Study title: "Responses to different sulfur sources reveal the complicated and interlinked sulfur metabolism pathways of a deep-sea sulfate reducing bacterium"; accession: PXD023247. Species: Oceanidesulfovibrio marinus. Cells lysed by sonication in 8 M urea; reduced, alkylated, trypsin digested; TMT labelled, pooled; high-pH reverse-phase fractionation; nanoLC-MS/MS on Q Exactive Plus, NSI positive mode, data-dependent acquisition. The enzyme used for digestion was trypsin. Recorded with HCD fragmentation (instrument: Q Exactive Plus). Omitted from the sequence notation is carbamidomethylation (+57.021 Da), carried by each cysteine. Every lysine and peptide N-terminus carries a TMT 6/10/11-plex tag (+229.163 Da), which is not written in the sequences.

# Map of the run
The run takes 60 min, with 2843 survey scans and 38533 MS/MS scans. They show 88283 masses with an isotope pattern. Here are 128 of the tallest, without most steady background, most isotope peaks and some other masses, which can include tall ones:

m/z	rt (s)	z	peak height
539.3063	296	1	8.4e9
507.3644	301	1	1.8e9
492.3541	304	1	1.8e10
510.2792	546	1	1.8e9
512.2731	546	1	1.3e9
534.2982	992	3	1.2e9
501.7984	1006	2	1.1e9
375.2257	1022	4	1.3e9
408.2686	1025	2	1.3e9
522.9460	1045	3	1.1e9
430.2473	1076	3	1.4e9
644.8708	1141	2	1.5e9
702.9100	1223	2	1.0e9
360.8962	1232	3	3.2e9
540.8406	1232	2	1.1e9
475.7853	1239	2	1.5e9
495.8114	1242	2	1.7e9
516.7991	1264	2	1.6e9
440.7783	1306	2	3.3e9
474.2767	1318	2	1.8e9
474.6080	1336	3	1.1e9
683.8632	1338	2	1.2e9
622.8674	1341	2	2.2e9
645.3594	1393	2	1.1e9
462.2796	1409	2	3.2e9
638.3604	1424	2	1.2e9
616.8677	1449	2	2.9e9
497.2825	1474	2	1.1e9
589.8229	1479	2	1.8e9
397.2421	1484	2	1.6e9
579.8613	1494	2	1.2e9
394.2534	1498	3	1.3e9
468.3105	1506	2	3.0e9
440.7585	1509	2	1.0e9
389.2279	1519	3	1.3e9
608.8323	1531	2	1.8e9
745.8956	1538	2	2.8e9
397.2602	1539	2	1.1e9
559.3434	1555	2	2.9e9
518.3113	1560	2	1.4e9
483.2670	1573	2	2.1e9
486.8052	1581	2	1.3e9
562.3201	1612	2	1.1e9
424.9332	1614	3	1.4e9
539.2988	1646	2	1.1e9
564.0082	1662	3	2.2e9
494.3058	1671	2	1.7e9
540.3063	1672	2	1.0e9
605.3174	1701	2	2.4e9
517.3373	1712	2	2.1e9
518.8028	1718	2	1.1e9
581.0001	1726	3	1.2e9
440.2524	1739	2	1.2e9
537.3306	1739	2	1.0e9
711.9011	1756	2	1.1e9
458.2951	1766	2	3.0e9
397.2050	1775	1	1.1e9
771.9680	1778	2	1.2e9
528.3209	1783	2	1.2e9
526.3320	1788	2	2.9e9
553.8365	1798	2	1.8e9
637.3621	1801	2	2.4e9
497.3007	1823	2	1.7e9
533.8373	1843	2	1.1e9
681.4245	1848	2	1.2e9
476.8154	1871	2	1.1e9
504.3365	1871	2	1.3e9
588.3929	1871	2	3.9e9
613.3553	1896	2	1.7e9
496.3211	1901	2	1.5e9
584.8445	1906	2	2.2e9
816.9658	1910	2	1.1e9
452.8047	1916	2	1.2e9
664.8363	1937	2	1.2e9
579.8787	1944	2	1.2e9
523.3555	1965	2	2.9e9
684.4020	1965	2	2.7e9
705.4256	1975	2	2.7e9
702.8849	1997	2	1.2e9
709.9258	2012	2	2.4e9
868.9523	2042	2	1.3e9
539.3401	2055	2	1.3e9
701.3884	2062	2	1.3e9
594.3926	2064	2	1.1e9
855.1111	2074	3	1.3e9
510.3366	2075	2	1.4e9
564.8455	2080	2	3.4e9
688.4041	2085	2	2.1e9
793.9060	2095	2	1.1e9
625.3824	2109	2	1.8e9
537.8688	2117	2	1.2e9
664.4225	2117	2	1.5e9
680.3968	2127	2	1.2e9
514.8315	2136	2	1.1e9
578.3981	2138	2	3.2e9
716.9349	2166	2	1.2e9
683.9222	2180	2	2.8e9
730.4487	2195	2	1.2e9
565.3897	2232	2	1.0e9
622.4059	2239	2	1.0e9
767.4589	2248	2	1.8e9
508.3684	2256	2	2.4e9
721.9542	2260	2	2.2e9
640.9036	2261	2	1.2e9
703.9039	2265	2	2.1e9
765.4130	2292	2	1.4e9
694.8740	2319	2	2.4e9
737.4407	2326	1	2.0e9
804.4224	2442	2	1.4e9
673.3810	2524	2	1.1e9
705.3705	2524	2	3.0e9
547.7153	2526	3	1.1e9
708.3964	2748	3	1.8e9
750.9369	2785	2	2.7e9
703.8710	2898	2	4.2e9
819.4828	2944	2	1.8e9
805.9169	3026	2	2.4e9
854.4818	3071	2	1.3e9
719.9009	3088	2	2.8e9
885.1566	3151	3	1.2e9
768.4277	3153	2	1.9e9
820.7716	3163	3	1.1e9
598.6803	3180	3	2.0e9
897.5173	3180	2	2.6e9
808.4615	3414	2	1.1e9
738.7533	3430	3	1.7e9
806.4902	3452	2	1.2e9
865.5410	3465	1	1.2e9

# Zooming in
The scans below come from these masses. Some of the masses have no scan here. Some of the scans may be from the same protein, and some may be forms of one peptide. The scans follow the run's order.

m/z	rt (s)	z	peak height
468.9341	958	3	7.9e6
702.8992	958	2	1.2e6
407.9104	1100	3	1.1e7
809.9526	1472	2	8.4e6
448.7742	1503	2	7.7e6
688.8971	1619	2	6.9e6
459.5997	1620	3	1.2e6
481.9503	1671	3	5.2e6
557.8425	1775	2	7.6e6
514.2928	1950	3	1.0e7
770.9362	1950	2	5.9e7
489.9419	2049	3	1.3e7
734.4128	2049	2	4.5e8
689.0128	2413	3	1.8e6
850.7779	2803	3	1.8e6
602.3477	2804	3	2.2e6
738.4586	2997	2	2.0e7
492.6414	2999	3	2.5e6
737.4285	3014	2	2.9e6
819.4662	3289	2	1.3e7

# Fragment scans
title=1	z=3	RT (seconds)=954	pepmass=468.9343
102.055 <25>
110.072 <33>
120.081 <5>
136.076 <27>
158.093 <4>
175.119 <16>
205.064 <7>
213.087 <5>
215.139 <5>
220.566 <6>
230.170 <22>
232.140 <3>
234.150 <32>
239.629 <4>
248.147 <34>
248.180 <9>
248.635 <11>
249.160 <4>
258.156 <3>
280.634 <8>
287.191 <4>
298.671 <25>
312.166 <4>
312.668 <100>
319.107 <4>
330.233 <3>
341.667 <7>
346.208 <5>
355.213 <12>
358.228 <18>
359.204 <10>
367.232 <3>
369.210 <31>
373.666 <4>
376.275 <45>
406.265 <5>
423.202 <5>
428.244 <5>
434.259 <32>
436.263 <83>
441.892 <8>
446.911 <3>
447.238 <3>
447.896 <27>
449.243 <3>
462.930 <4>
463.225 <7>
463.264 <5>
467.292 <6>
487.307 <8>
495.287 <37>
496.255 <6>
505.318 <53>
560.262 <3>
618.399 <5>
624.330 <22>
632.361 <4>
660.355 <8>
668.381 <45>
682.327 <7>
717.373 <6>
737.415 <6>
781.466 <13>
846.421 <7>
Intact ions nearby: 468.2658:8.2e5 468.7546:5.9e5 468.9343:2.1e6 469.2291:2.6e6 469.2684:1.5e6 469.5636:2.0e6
Plausible peptides:
  QHELYEK, probability 99%
Source protein: Glycoside hydrolase (E8L03_06920, A0ABX6NDJ2)
Peaks accounted for: 376.28 y1 +K, 505.32 y2 +E, 668.38 y3 +Y, 781.47 y4 +L, 358.23 b1 +Q, 495.29 b2 +H, 248.15 b2++, 624.33 b3 +E, 312.67 b3++, 737.42 b4 +L, 369.21 b4++, 487.31 y2-H2O, 330.23 a1, 467.29 a2, 462.93 parent-H2O+++, 102.06 E immonium, 110.07 H immonium, 136.08 Y immonium, 230.17 tag ion, 463.26 parent-H2O+++ isotope
Likely interfering peptide: GFPEGEHTM[Oxidation]R (3+), giving 175.12 y1, 423.20 y3, 434.26 b2, 560.26 y4, 660.36 b4, 717.37 b5, 846.42 b6

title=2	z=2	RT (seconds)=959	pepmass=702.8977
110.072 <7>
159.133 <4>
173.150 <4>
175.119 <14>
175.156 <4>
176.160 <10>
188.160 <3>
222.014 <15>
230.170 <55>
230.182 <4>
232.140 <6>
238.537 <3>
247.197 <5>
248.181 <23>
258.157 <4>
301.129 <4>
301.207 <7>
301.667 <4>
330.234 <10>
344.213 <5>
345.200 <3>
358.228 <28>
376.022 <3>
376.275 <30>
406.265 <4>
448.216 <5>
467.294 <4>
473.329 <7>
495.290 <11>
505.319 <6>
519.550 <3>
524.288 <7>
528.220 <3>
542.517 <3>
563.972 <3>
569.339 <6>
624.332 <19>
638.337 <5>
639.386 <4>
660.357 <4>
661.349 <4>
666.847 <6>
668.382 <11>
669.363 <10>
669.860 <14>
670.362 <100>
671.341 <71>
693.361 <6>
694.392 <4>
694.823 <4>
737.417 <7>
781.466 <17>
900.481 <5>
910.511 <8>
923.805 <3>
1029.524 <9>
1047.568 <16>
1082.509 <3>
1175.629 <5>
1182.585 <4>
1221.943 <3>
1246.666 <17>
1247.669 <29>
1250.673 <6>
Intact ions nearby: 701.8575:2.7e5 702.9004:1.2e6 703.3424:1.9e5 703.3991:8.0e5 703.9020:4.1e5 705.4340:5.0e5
The same neutral mass as scan 1, at another charge and at about the same time. Recurring here: scan 1's b1, b2, b3, b4, y1, y2, y3 and y4.
Plausible peptides:
  QHELYEK, probability 99%
Source protein: Glycoside hydrolase (E8L03_06920, A0ABX6NDJ2)
Peaks accounted for: 376.28 y1 +K, 505.32 y2 +E, 668.38 y3 +Y, 781.47 y4 +L, 910.51 y5 +E, 1047.57 y6 +H, 524.29 y6++, 358.23 b1 +Q, 495.29 b2 +H, 624.33 b3 +E, 737.42 b4 +L, 900.48 b5 +Y, 1029.52 b6 +E, 330.23 a1, 467.29 a2, 694.39 parent-NH3++, 110.07 H immonium, 230.17 tag ion

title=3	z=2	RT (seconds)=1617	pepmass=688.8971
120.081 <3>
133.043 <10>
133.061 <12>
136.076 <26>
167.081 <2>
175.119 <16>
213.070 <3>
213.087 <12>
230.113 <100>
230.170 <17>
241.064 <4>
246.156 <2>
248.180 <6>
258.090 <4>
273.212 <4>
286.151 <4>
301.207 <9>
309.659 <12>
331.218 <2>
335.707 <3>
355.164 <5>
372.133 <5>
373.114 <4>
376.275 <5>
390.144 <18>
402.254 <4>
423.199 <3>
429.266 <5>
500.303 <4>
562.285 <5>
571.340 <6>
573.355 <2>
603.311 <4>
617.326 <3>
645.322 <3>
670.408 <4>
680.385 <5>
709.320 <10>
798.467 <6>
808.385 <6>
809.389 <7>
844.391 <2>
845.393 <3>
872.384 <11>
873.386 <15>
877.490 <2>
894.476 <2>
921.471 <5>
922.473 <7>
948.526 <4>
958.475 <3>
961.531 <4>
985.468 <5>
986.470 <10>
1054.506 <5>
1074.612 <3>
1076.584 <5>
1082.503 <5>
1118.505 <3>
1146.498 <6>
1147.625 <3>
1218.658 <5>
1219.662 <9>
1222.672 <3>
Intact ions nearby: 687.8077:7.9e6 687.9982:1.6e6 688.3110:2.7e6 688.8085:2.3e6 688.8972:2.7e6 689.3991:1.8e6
Plausible peptides:
  AQAAVQYLQR, probability 99%
Source protein: Tetratricopeptide repeat protein (E8L03_19970, A0ABX6NLR1)
Peaks accounted for: 175.12 y1 +R, 877.49 y7, 948.53 y8 +A, 1076.58 y9 +Q, 301.21 b1 +A, 429.27 b2 +Q, 500.30 b3 +A, 571.34 b4 +A, 670.41 b5 +V, 798.47 b6 +Q, 961.53 b7 +Y, 1074.61 b8 +L, 286.15 y2-NH3, 273.21 a1, 680.39 parent-NH3++, 136.08 Y immonium, 230.17 tag ion

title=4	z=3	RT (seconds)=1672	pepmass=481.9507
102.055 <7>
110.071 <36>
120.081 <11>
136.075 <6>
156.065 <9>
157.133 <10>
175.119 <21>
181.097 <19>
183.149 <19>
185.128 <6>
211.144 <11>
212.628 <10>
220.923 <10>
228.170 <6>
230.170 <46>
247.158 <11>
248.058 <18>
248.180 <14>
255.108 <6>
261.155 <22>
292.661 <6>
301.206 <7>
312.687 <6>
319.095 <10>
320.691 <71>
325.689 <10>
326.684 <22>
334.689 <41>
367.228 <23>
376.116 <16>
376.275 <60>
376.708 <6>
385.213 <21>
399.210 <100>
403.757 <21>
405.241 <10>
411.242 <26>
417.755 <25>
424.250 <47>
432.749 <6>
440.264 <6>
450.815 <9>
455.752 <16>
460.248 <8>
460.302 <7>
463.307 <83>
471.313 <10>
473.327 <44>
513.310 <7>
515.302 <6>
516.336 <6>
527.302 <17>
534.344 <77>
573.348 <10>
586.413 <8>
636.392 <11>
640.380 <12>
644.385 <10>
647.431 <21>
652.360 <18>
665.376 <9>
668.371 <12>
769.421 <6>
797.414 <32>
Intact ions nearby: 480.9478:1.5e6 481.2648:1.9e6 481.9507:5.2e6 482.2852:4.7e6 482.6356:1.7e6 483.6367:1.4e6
Plausible peptides:
  HGPFELASK, probability 99%
Source protein: M18 family aminopeptidase (E8L03_10840, A0ABX6NFK7)
Peaks accounted for: 376.28 y1 +K, 463.31 y2 +S, 534.34 y3 +A, 647.43 y4 +L, 367.23 b1 +H, 424.25 b2 +G, 212.63 b2++, 261.16 b3++ +P, 668.37 b4 +F, 334.69 b4++, 797.41 b5 +E, 399.21 b5++, 455.75 b6++ +L, 516.34 y3-H2O, 640.38 a4, 769.42 a5, 157.13 internal LA-CO, 185.13 internal LA, 102.06 E immonium, 110.07 H immonium, 120.08 F immonium, 230.17 tag ion

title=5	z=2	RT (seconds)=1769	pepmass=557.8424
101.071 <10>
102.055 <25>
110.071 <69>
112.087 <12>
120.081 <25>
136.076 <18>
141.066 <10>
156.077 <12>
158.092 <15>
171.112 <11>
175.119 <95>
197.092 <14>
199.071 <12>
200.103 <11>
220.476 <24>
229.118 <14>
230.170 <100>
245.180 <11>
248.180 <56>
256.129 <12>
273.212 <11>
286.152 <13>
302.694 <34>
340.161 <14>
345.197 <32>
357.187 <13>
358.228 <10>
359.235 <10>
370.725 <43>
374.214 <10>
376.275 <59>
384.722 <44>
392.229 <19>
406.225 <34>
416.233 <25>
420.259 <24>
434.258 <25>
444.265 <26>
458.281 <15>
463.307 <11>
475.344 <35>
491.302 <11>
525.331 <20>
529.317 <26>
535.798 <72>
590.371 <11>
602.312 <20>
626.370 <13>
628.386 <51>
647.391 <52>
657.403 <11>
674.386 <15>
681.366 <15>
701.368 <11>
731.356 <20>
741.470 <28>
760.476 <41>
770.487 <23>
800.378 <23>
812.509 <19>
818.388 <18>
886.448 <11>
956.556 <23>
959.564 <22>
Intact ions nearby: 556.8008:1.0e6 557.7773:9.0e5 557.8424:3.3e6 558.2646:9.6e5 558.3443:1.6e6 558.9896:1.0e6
Plausible peptides:
  DLAVIAQR, probability 99%
Source protein: Uncharacterized protein (DQK91_00280, A0A6P1ZPB5)
Peaks accounted for: 175.12 y1 +R, 374.21 y3 +AQ, 657.40 y6 +AVI, 770.49 y7 +L, 345.20 b1 +D, 458.28 b2 +L, 529.32 b3 +A, 628.39 b4 +V, 741.47 b5 +I, 812.51 b6 +A, 158.09 y1-NH3, 286.15 y2-NH3, 357.19 y3-NH3, 101.07 Q immonium, 112.09 R-NH3 immonium, 230.17 tag ion

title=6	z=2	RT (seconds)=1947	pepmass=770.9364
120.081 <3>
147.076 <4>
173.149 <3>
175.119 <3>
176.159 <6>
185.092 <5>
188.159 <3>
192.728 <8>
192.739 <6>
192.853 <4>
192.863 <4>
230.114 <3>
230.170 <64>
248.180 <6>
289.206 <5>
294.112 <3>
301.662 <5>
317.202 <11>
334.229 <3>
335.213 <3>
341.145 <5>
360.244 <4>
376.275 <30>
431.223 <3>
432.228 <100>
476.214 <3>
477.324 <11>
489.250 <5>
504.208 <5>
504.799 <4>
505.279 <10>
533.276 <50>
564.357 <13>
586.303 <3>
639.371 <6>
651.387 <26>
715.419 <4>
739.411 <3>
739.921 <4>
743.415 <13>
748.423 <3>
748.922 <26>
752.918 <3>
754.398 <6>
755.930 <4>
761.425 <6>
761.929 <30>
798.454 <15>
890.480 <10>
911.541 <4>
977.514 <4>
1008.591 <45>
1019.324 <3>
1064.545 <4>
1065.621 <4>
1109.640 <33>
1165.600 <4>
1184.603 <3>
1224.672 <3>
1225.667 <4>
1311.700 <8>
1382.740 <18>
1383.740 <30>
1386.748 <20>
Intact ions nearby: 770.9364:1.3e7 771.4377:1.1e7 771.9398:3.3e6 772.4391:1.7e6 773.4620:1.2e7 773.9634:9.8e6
Plausible peptides:
  SDTPLFSSTK, probability 99%
Source protein: M18 family aminopeptidase (E8L03_10840, A0ABX6NFK7)
Peaks accounted for: 376.28 y1 +K, 477.32 y2 +T, 564.36 y3 +S, 651.39 y4 +S, 798.45 y5 +F, 911.54 y6 +L, 1008.59 y7 +P, 504.80 y7++, 1109.64 y8 +T, 1224.67 y9 +D, 317.20 b1 +S, 432.23 b2 +D, 533.28 b3 +T, 743.42 b5 +PL, 890.48 b6 +F, 977.51 b7 +S, 1064.55 b8 +S, 1165.60 b9 +T, 289.21 a1, 505.28 a3, 715.42 a5, 761.93 parent-H2O++, 120.08 F immonium, 230.17 tag ion, 1225.67 y9 isotope

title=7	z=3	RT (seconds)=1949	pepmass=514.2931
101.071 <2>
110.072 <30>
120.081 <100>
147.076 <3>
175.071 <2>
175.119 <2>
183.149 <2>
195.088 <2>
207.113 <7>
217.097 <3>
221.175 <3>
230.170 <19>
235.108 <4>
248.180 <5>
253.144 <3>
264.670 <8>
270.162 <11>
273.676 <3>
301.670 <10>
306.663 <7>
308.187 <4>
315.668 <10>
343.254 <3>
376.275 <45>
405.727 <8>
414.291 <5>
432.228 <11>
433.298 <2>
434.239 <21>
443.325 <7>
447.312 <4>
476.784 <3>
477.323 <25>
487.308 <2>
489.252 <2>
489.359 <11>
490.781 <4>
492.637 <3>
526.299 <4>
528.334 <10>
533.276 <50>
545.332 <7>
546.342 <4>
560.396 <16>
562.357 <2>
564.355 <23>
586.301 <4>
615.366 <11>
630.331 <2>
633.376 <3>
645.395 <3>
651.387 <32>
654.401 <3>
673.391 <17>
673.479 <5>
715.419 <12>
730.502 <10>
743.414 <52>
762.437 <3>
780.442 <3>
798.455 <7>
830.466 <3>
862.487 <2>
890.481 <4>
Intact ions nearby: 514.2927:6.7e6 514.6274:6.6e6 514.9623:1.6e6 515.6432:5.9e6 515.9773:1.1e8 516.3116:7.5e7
Same neutral mass as scan 6, at another charge and at about the same time. Shared peaks include that scan's b3, b5, b6, y1, y2, y3, y4 and y5.
Plausible peptides:
  SDTPLFSSTK, probability 99%
Source protein: M18 family aminopeptidase (E8L03_10840, A0ABX6NFK7)
Peaks accounted for: 376.28 y1 +K, 477.32 y2 +T, 564.36 y3 +S, 651.39 y4 +S, 798.46 y5 +F, 432.23 b2 +SD, 533.28 b3 +T, 630.33 b4 +P, 743.41 b5 +L, 890.48 b6 +F, 546.34 y3-H2O, 273.68 y3-H2O++, 633.38 y4-H2O, 780.44 y5-H2O, 715.42 a5, 862.49 a6, 147.08 internal SS-CO, 175.07 internal SS, 207.11 internal FS-CO, 217.10 internal FS-H2O, 235.11 internal FS, 120.08 F immonium, 230.17 tag ion
Likely interfering peptide: IAMQHGLAIK (3+), giving 414.29 b2, 489.36 y2, 545.33 b3, 560.40 y3, 673.39 b4, 673.48 y4, 730.50 y5

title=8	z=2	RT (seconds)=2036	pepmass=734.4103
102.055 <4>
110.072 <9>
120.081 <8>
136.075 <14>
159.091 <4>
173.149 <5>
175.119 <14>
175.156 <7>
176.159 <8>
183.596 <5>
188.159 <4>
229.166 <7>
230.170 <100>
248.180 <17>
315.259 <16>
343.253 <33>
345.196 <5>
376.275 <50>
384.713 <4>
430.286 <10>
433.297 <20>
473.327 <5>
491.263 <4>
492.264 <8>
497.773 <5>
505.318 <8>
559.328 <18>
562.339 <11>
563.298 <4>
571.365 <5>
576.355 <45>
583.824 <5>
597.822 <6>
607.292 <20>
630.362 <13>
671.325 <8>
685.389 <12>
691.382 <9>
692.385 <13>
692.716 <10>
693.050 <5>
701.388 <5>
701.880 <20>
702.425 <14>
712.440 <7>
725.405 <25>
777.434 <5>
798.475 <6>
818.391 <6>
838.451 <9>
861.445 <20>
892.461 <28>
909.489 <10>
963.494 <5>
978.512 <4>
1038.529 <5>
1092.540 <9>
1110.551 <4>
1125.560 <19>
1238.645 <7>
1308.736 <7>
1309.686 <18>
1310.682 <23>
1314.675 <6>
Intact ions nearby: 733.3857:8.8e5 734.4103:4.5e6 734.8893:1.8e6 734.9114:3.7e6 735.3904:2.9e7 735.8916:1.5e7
Plausible peptides:
  LSEAFDAEK, probability 99%
Source protein: M18 family aminopeptidase (E8L03_10840, A0ABX6NFK7)
Peaks accounted for: 376.28 y1 +K, 505.32 y2 +E, 576.36 y3 +A, 691.38 y4 +D, 838.45 y5 +F, 909.49 y6 +A, 1038.53 y7 +E, 1125.56 y8 +S, 343.25 b1 +L, 430.29 b2 +S, 559.33 b3 +E, 630.36 b4 +A, 777.43 b5 +F, 892.46 b6 +D, 963.49 b7 +A, 1092.54 b8 +E, 315.26 a1, 725.41 parent-H2O++, 102.06 E immonium, 120.08 F immonium, 230.17 tag ion

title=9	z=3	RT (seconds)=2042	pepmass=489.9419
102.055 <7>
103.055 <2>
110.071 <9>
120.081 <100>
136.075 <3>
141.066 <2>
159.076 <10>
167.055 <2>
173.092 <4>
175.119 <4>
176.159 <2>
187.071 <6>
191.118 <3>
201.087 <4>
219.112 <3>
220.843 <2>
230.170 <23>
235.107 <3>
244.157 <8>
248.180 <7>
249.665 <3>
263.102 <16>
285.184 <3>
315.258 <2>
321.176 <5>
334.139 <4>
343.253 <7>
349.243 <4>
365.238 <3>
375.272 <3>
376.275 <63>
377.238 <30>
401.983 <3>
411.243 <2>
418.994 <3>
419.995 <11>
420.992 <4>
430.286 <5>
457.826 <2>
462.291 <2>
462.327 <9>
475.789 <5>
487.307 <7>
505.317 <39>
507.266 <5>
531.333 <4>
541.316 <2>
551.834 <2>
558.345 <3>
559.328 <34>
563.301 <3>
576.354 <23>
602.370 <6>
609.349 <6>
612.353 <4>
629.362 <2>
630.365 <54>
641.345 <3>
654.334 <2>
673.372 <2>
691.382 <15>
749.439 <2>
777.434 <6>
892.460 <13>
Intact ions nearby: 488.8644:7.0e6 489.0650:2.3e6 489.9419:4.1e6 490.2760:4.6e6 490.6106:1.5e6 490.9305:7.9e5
Same neutral mass as scan 8, in a different charge state and at about the same time. The peaks in common include that scan's b3, b4, b5, b6, y1, y2, y3 and y4.
Plausible peptides:
  LSEAFDAEK, probability 99%
Source protein: M18 family aminopeptidase (E8L03_10840, A0ABX6NFK7)
Peaks accounted for: 376.28 y1 +K, 505.32 y2 +E, 576.35 y3 +A, 691.38 y4 +D, 343.25 b1 +L, 430.29 b2 +S, 559.33 b3 +E, 630.37 b4 +A, 777.43 b5 +F, 892.46 b6 +D, 487.31 y2-H2O, 244.16 y2-H2O++, 558.35 y3-H2O, 673.37 y4-H2O, 541.32 b3-H2O, 612.35 b4-H2O, 315.26 a1, 531.33 a3, 602.37 a4, 749.44 a5, 159.08 internal DA-CO, 173.09 internal EA-CO, 187.07 internal DA, 191.12 internal AF-CO, 201.09 internal EA, 219.11 internal AF, 235.11 internal FD-CO, 263.10 internal FD, 334.14 internal AFD, 102.06 E immonium, 120.08 F immonium, 230.17 tag ion

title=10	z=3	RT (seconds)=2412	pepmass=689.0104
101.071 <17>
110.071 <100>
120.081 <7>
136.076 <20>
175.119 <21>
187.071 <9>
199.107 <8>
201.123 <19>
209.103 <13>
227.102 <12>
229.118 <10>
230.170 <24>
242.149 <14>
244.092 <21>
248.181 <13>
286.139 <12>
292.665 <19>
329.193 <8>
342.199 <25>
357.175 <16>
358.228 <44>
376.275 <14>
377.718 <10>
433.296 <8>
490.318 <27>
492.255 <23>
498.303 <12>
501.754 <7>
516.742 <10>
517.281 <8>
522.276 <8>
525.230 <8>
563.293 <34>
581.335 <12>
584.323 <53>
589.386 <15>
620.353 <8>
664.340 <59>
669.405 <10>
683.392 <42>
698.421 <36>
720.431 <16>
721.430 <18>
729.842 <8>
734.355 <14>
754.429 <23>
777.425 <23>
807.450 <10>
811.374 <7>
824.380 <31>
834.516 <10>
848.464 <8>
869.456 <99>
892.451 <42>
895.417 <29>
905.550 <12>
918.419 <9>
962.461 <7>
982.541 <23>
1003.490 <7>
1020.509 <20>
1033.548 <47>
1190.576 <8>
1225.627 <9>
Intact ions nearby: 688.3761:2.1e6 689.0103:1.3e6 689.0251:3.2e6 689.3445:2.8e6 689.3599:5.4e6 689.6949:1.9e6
Plausible peptides:
  YMANDAHPEYVAWLR, probability 90%
Source protein: M18 family aminopeptidase (E8L03_10840, A0ABX6NFK7)
Peaks accounted for: 175.12 y1 +R, 807.45 y6, 1033.55 y8 +PE, 517.28 y8++, 824.38 b5, 895.42 b6 +A, 516.74 b7++ +H, 110.07 H immonium, 136.08 Y immonium, 230.17 tag ion

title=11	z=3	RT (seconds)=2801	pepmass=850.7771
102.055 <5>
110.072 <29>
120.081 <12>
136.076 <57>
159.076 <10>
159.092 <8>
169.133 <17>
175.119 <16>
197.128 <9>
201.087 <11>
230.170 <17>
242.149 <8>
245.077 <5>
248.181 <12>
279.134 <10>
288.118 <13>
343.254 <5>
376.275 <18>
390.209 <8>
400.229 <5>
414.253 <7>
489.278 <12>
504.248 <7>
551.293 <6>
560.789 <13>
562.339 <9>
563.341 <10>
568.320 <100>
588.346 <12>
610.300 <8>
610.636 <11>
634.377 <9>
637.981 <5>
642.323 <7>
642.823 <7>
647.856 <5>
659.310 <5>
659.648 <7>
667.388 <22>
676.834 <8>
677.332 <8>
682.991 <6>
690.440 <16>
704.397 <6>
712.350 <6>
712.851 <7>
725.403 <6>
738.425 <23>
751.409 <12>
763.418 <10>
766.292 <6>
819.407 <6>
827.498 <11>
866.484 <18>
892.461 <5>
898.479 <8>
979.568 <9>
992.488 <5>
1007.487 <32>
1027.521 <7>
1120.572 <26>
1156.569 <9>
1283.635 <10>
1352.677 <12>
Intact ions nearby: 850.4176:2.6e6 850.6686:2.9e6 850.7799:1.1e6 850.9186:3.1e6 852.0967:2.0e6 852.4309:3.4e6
Plausible peptides:
  YGIAEEDLYSAELQAVPAGPAR picked at isotope +1, probability 99%
Source protein: M18 family aminopeptidase (E8L03_10840, A0ABX6NFK7)
Peaks accounted for: 175.12 y1 +R, 400.23 y4 +GPA, 568.32 y6 +PA, 667.39 y7 +V, 738.43 y8 +A, 866.48 y9 +Q, 979.57 y10 +L, 563.34 b3 +YGI, 634.38 b4 +A, 763.42 b5 +E, 892.46 b6 +E, 1007.49 b7 +D, 1120.57 b8 +L, 1283.64 b9 +Y, 551.29 y6-NH3, 159.08 internal SA, 169.13 internal VP-CO, 197.13 internal VP, 201.09 internal AE, 242.15 internal LQ, 245.08 internal ED, 288.12 internal SAE, 102.06 E immonium, 136.08 Y immonium, 230.17 tag ion

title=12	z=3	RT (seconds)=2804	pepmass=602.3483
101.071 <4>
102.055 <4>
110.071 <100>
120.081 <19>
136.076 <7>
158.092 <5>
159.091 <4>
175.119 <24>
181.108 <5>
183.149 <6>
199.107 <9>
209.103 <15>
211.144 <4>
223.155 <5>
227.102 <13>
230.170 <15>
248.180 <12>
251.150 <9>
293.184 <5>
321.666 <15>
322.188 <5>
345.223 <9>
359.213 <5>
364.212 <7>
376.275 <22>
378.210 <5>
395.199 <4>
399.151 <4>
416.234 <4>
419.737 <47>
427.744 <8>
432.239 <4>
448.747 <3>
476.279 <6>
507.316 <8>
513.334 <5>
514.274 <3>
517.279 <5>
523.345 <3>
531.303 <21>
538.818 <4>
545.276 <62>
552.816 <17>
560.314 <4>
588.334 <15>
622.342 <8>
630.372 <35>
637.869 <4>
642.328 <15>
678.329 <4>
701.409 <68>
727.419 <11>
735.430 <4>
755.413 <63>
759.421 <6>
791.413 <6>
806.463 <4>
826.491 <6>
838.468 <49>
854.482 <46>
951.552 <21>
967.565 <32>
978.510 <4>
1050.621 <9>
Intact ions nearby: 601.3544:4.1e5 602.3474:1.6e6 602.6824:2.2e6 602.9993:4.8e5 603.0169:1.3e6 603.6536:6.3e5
Plausible peptides:
  EGEPIVLHAVWGLR, probability 99%
Source protein: Glycoside hydrolase (E8L03_06920, A0ABX6NDJ2)
Peaks accounted for: 175.12 y1 +R, 345.22 y3 +GL, 531.30 y4 +W, 630.37 y5 +V, 701.41 y6 +A, 838.47 y7 +H, 419.74 y7++, 951.55 y8 +L, 476.28 y8++, 1050.62 y9 +V, 359.21 b1 +E, 416.23 b2 +G, 545.28 b3 +E, 642.33 b4 +P, 755.41 b5 +I, 854.48 b6 +V, 967.57 b7 +L, 552.82 b8++ +H, 588.33 b9++ +A, 637.87 b10++ +V, 759.42 b12++ +WG, 158.09 y1-NH3, 514.27 y4-NH3, 517.28 a3, 727.42 a5, 826.49 a6, 181.11 internal HA-CO, 183.15 internal PI-CO, 199.11 internal EP-CO, 209.10 internal HA, 211.14 internal PI, 223.16 internal LH-CO, 227.10 internal EP, 251.15 internal LH, 322.19 internal LHA, 102.06 E immonium, 110.07 H immonium, 159.09 W immonium, 230.17 tag ion

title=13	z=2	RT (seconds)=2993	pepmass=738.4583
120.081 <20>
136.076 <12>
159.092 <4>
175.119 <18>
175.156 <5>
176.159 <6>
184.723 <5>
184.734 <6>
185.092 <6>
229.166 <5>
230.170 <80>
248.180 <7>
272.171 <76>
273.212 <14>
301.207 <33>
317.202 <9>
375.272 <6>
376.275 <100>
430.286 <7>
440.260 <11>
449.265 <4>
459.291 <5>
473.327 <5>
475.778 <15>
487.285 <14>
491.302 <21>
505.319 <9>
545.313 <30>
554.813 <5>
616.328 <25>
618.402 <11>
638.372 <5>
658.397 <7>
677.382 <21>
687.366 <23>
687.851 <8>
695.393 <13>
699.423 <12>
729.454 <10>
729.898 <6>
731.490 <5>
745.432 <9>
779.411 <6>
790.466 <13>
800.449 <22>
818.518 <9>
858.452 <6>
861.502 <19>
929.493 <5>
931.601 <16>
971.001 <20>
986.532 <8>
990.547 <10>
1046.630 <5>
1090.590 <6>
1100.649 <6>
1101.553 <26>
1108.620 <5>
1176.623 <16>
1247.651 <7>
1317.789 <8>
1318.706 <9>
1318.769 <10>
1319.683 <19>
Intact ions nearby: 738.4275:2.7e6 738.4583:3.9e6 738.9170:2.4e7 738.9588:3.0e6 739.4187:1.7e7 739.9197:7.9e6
Plausible peptides:
  SLDLSILEK, probability 99%
Source protein: Uncharacterized protein (DQK91_08610, A0A6P1ZKN3)
Peaks accounted for: 376.28 y1 +K, 505.32 y2 +E, 618.40 y3 +L, 731.49 y4 +I, 818.52 y5 +S, 931.60 y6 +L, 1046.63 y7 +D, 317.20 b1 +S, 430.29 b2 +L, 545.31 b3 +D, 658.40 b4 +L, 745.43 b5 +S, 1100.65 b8 +ILE, 729.45 parent-H2O++, 230.17 tag ion
Likely interfering peptide: AWEALWDK (2+), giving 487.29 b2, 491.30 y2, 616.33 b3, 677.38 y3, 687.37 b4, 790.47 y4, 800.45 b5, 861.50 y5, 986.53 b6, 990.55 y6, 1101.55 b7, 1176.62 y7

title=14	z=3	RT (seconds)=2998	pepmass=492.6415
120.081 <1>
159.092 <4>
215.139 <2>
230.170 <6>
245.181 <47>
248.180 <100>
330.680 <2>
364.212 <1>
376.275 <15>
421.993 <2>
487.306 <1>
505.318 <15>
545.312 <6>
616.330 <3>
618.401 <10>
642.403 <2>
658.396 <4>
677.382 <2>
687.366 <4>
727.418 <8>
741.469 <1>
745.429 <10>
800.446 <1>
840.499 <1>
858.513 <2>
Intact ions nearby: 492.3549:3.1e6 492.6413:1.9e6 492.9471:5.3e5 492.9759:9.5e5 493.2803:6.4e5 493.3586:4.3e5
Same neutral mass as scan 13, in a different charge state and at about the same time. The peaks in common include scan 13's b3, b4, b5, y1, y2 and y3.
Plausible peptides:
  SLDLSILEK, probability 99%
Source protein: Uncharacterized protein (DQK91_08610, A0A6P1ZKN3)
Peaks accounted for: 376.28 y1 +K, 505.32 y2 +E, 618.40 y3 +L, 545.31 b3 +SLD, 658.40 b4 +L, 745.43 b5 +S, 858.51 b6 +I, 487.31 y2-H2O, 727.42 b5-H2O, 840.50 b6-H2O, 230.17 tag ion

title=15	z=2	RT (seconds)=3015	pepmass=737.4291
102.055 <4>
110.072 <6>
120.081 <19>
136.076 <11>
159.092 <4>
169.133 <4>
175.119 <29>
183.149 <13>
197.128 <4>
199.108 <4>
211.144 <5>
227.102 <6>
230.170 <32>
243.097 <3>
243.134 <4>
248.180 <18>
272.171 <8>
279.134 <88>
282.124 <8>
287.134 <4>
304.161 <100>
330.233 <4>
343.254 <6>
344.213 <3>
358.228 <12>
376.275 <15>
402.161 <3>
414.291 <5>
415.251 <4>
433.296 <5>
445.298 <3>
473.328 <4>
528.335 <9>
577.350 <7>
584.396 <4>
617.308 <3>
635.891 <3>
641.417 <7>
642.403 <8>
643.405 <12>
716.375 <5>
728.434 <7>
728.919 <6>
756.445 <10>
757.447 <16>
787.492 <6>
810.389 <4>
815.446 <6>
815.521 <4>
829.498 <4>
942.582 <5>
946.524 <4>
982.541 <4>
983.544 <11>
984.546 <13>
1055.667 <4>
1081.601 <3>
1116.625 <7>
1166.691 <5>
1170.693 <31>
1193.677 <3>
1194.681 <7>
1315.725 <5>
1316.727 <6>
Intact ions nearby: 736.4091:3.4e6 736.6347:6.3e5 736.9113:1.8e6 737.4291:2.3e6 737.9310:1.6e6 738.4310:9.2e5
Plausible peptides:
  QGLLSTLLDER, probability 99%
Source protein: TetR/AcrR family transcriptional regulator (E8L03_06445, A0ABX6NDA8)
Peaks accounted for: 175.12 y1 +R, 304.16 y2 +E, 946.52 y8, 1116.63 y10 +GL, 358.23 b1 +Q, 415.25 b2 +G, 528.34 b3 +L, 641.42 b4 +L, 829.50 b6 +ST, 942.58 b7 +L, 1055.67 b8 +L, 1170.69 b9 +D, 287.13 y2-NH3, 402.16 y3-NH3, 330.23 a1, 728.92 parent-NH3++, 102.06 E immonium, 230.17 tag ion

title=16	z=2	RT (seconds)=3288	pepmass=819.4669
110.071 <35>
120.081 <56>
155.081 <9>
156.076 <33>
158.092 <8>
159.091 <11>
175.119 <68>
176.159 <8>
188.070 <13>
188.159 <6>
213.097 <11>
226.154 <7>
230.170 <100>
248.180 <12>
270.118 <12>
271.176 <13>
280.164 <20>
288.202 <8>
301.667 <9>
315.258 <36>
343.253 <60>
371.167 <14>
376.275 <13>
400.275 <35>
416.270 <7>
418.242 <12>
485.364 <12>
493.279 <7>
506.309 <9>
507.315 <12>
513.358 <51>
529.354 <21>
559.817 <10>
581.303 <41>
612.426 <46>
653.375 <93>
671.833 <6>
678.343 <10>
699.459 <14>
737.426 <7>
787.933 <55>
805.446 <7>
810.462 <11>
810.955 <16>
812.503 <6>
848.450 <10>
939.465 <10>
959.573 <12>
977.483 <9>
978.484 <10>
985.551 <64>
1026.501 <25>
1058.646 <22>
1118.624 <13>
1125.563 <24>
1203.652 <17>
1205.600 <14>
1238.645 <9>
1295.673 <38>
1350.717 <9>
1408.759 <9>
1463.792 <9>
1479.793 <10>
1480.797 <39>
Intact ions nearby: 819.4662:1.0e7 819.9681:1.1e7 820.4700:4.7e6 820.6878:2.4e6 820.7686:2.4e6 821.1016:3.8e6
Plausible peptides:
  LGLVSGNDFAFLR, probability 99%
Source protein: Tetratricopeptide repeat protein (E8L03_19970, A0ABX6NLR1)
Peaks accounted for: 175.12 y1 +R, 288.20 y2 +L, 506.31 y4 +AF, 653.38 y5 +F, 939.47 y8 +GND, 1026.50 y9 +S, 1125.56 y10 +V, 1238.65 y11 +L, 1295.67 y12 +G, 343.25 b1 +L, 400.28 b2 +G, 513.36 b3 +L, 612.43 b4 +V, 699.46 b5 +S, 985.55 b8 +GND, 1203.65 b10 +FA, 1350.72 b11 +F, 1463.79 b12 +L, 158.09 y1-NH3, 271.18 y2-NH3, 418.24 y3-NH3, 315.26 a1, 485.36 a3, 810.46 parent-H2O++, 810.96 parent-NH3++, 120.08 F immonium, 230.17 tag ion

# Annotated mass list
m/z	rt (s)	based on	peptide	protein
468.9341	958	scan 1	QHELYEK	Glycoside hydrolase (A0ABX6NDJ2)
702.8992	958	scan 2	QHELYEK	Glycoside hydrolase (A0ABX6NDJ2)
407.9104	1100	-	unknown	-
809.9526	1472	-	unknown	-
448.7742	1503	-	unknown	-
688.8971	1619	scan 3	AQAAVQYLQR	Tetratricopeptide repeat protein (A0ABX6NLR1)
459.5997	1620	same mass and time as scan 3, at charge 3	AQAAVQYLQR	Tetratricopeptide repeat protein (A0ABX6NLR1)
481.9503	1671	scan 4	HGPFELASK	M18 family aminopeptidase (A0ABX6NFK7)
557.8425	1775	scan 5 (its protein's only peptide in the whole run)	DLAVIAQR	Uncharacterized protein (A0A6P1ZPB5) (rests on one peptide)
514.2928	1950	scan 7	SDTPLFSSTK	M18 family aminopeptidase (A0ABX6NFK7)
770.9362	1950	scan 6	SDTPLFSSTK	M18 family aminopeptidase (A0ABX6NFK7)
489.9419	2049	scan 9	LSEAFDAEK	M18 family aminopeptidase (A0ABX6NFK7)
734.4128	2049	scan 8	LSEAFDAEK	M18 family aminopeptidase (A0ABX6NFK7)
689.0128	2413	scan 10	YMANDAHPEYVAWLR	M18 family aminopeptidase (A0ABX6NFK7)
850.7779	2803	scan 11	YGIAEEDLYSAELQAVPAGPAR picked at isotope +1	M18 family aminopeptidase (A0ABX6NFK7)
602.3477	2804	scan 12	EGEPIVLHAVWGLR	Glycoside hydrolase (A0ABX6NDJ2)
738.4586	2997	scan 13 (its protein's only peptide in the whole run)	SLDLSILEK	Uncharacterized protein (A0A6P1ZKN3) (rests on one peptide)
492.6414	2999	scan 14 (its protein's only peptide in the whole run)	SLDLSILEK	Uncharacterized protein (A0A6P1ZKN3) (rests on one peptide)
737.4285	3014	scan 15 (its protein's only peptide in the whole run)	QGLLSTLLDER	TetR/AcrR family transcriptional regulator (A0ABX6NDA8) (rests on one peptide)
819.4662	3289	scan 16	LGLVSGNDFAFLR	Tetratricopeptide repeat protein (A0ABX6NLR1)

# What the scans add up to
- Scans 1, 2 and 12: 2 peptides of Glycoside hydrolase (E8L03_06920, A0ABX6NDJ2). These scans cover residues 73-79 and 401-414 of its 480 residues.
- Scans 3 and 16: 2 peptides of Tetratricopeptide repeat protein (E8L03_19970, A0ABX6NLR1). These scans cover residues 58-70 and 188-197 of its 429 residues.
- Scans 4, 6, 7, 8, 9, 10 and 11: 5 peptides of M18 family aminopeptidase (E8L03_10840, A0ABX6NFK7). These scans cover residues 2-11, 182-190, 239-260, 388-402 and 450-458 of its 474 residues.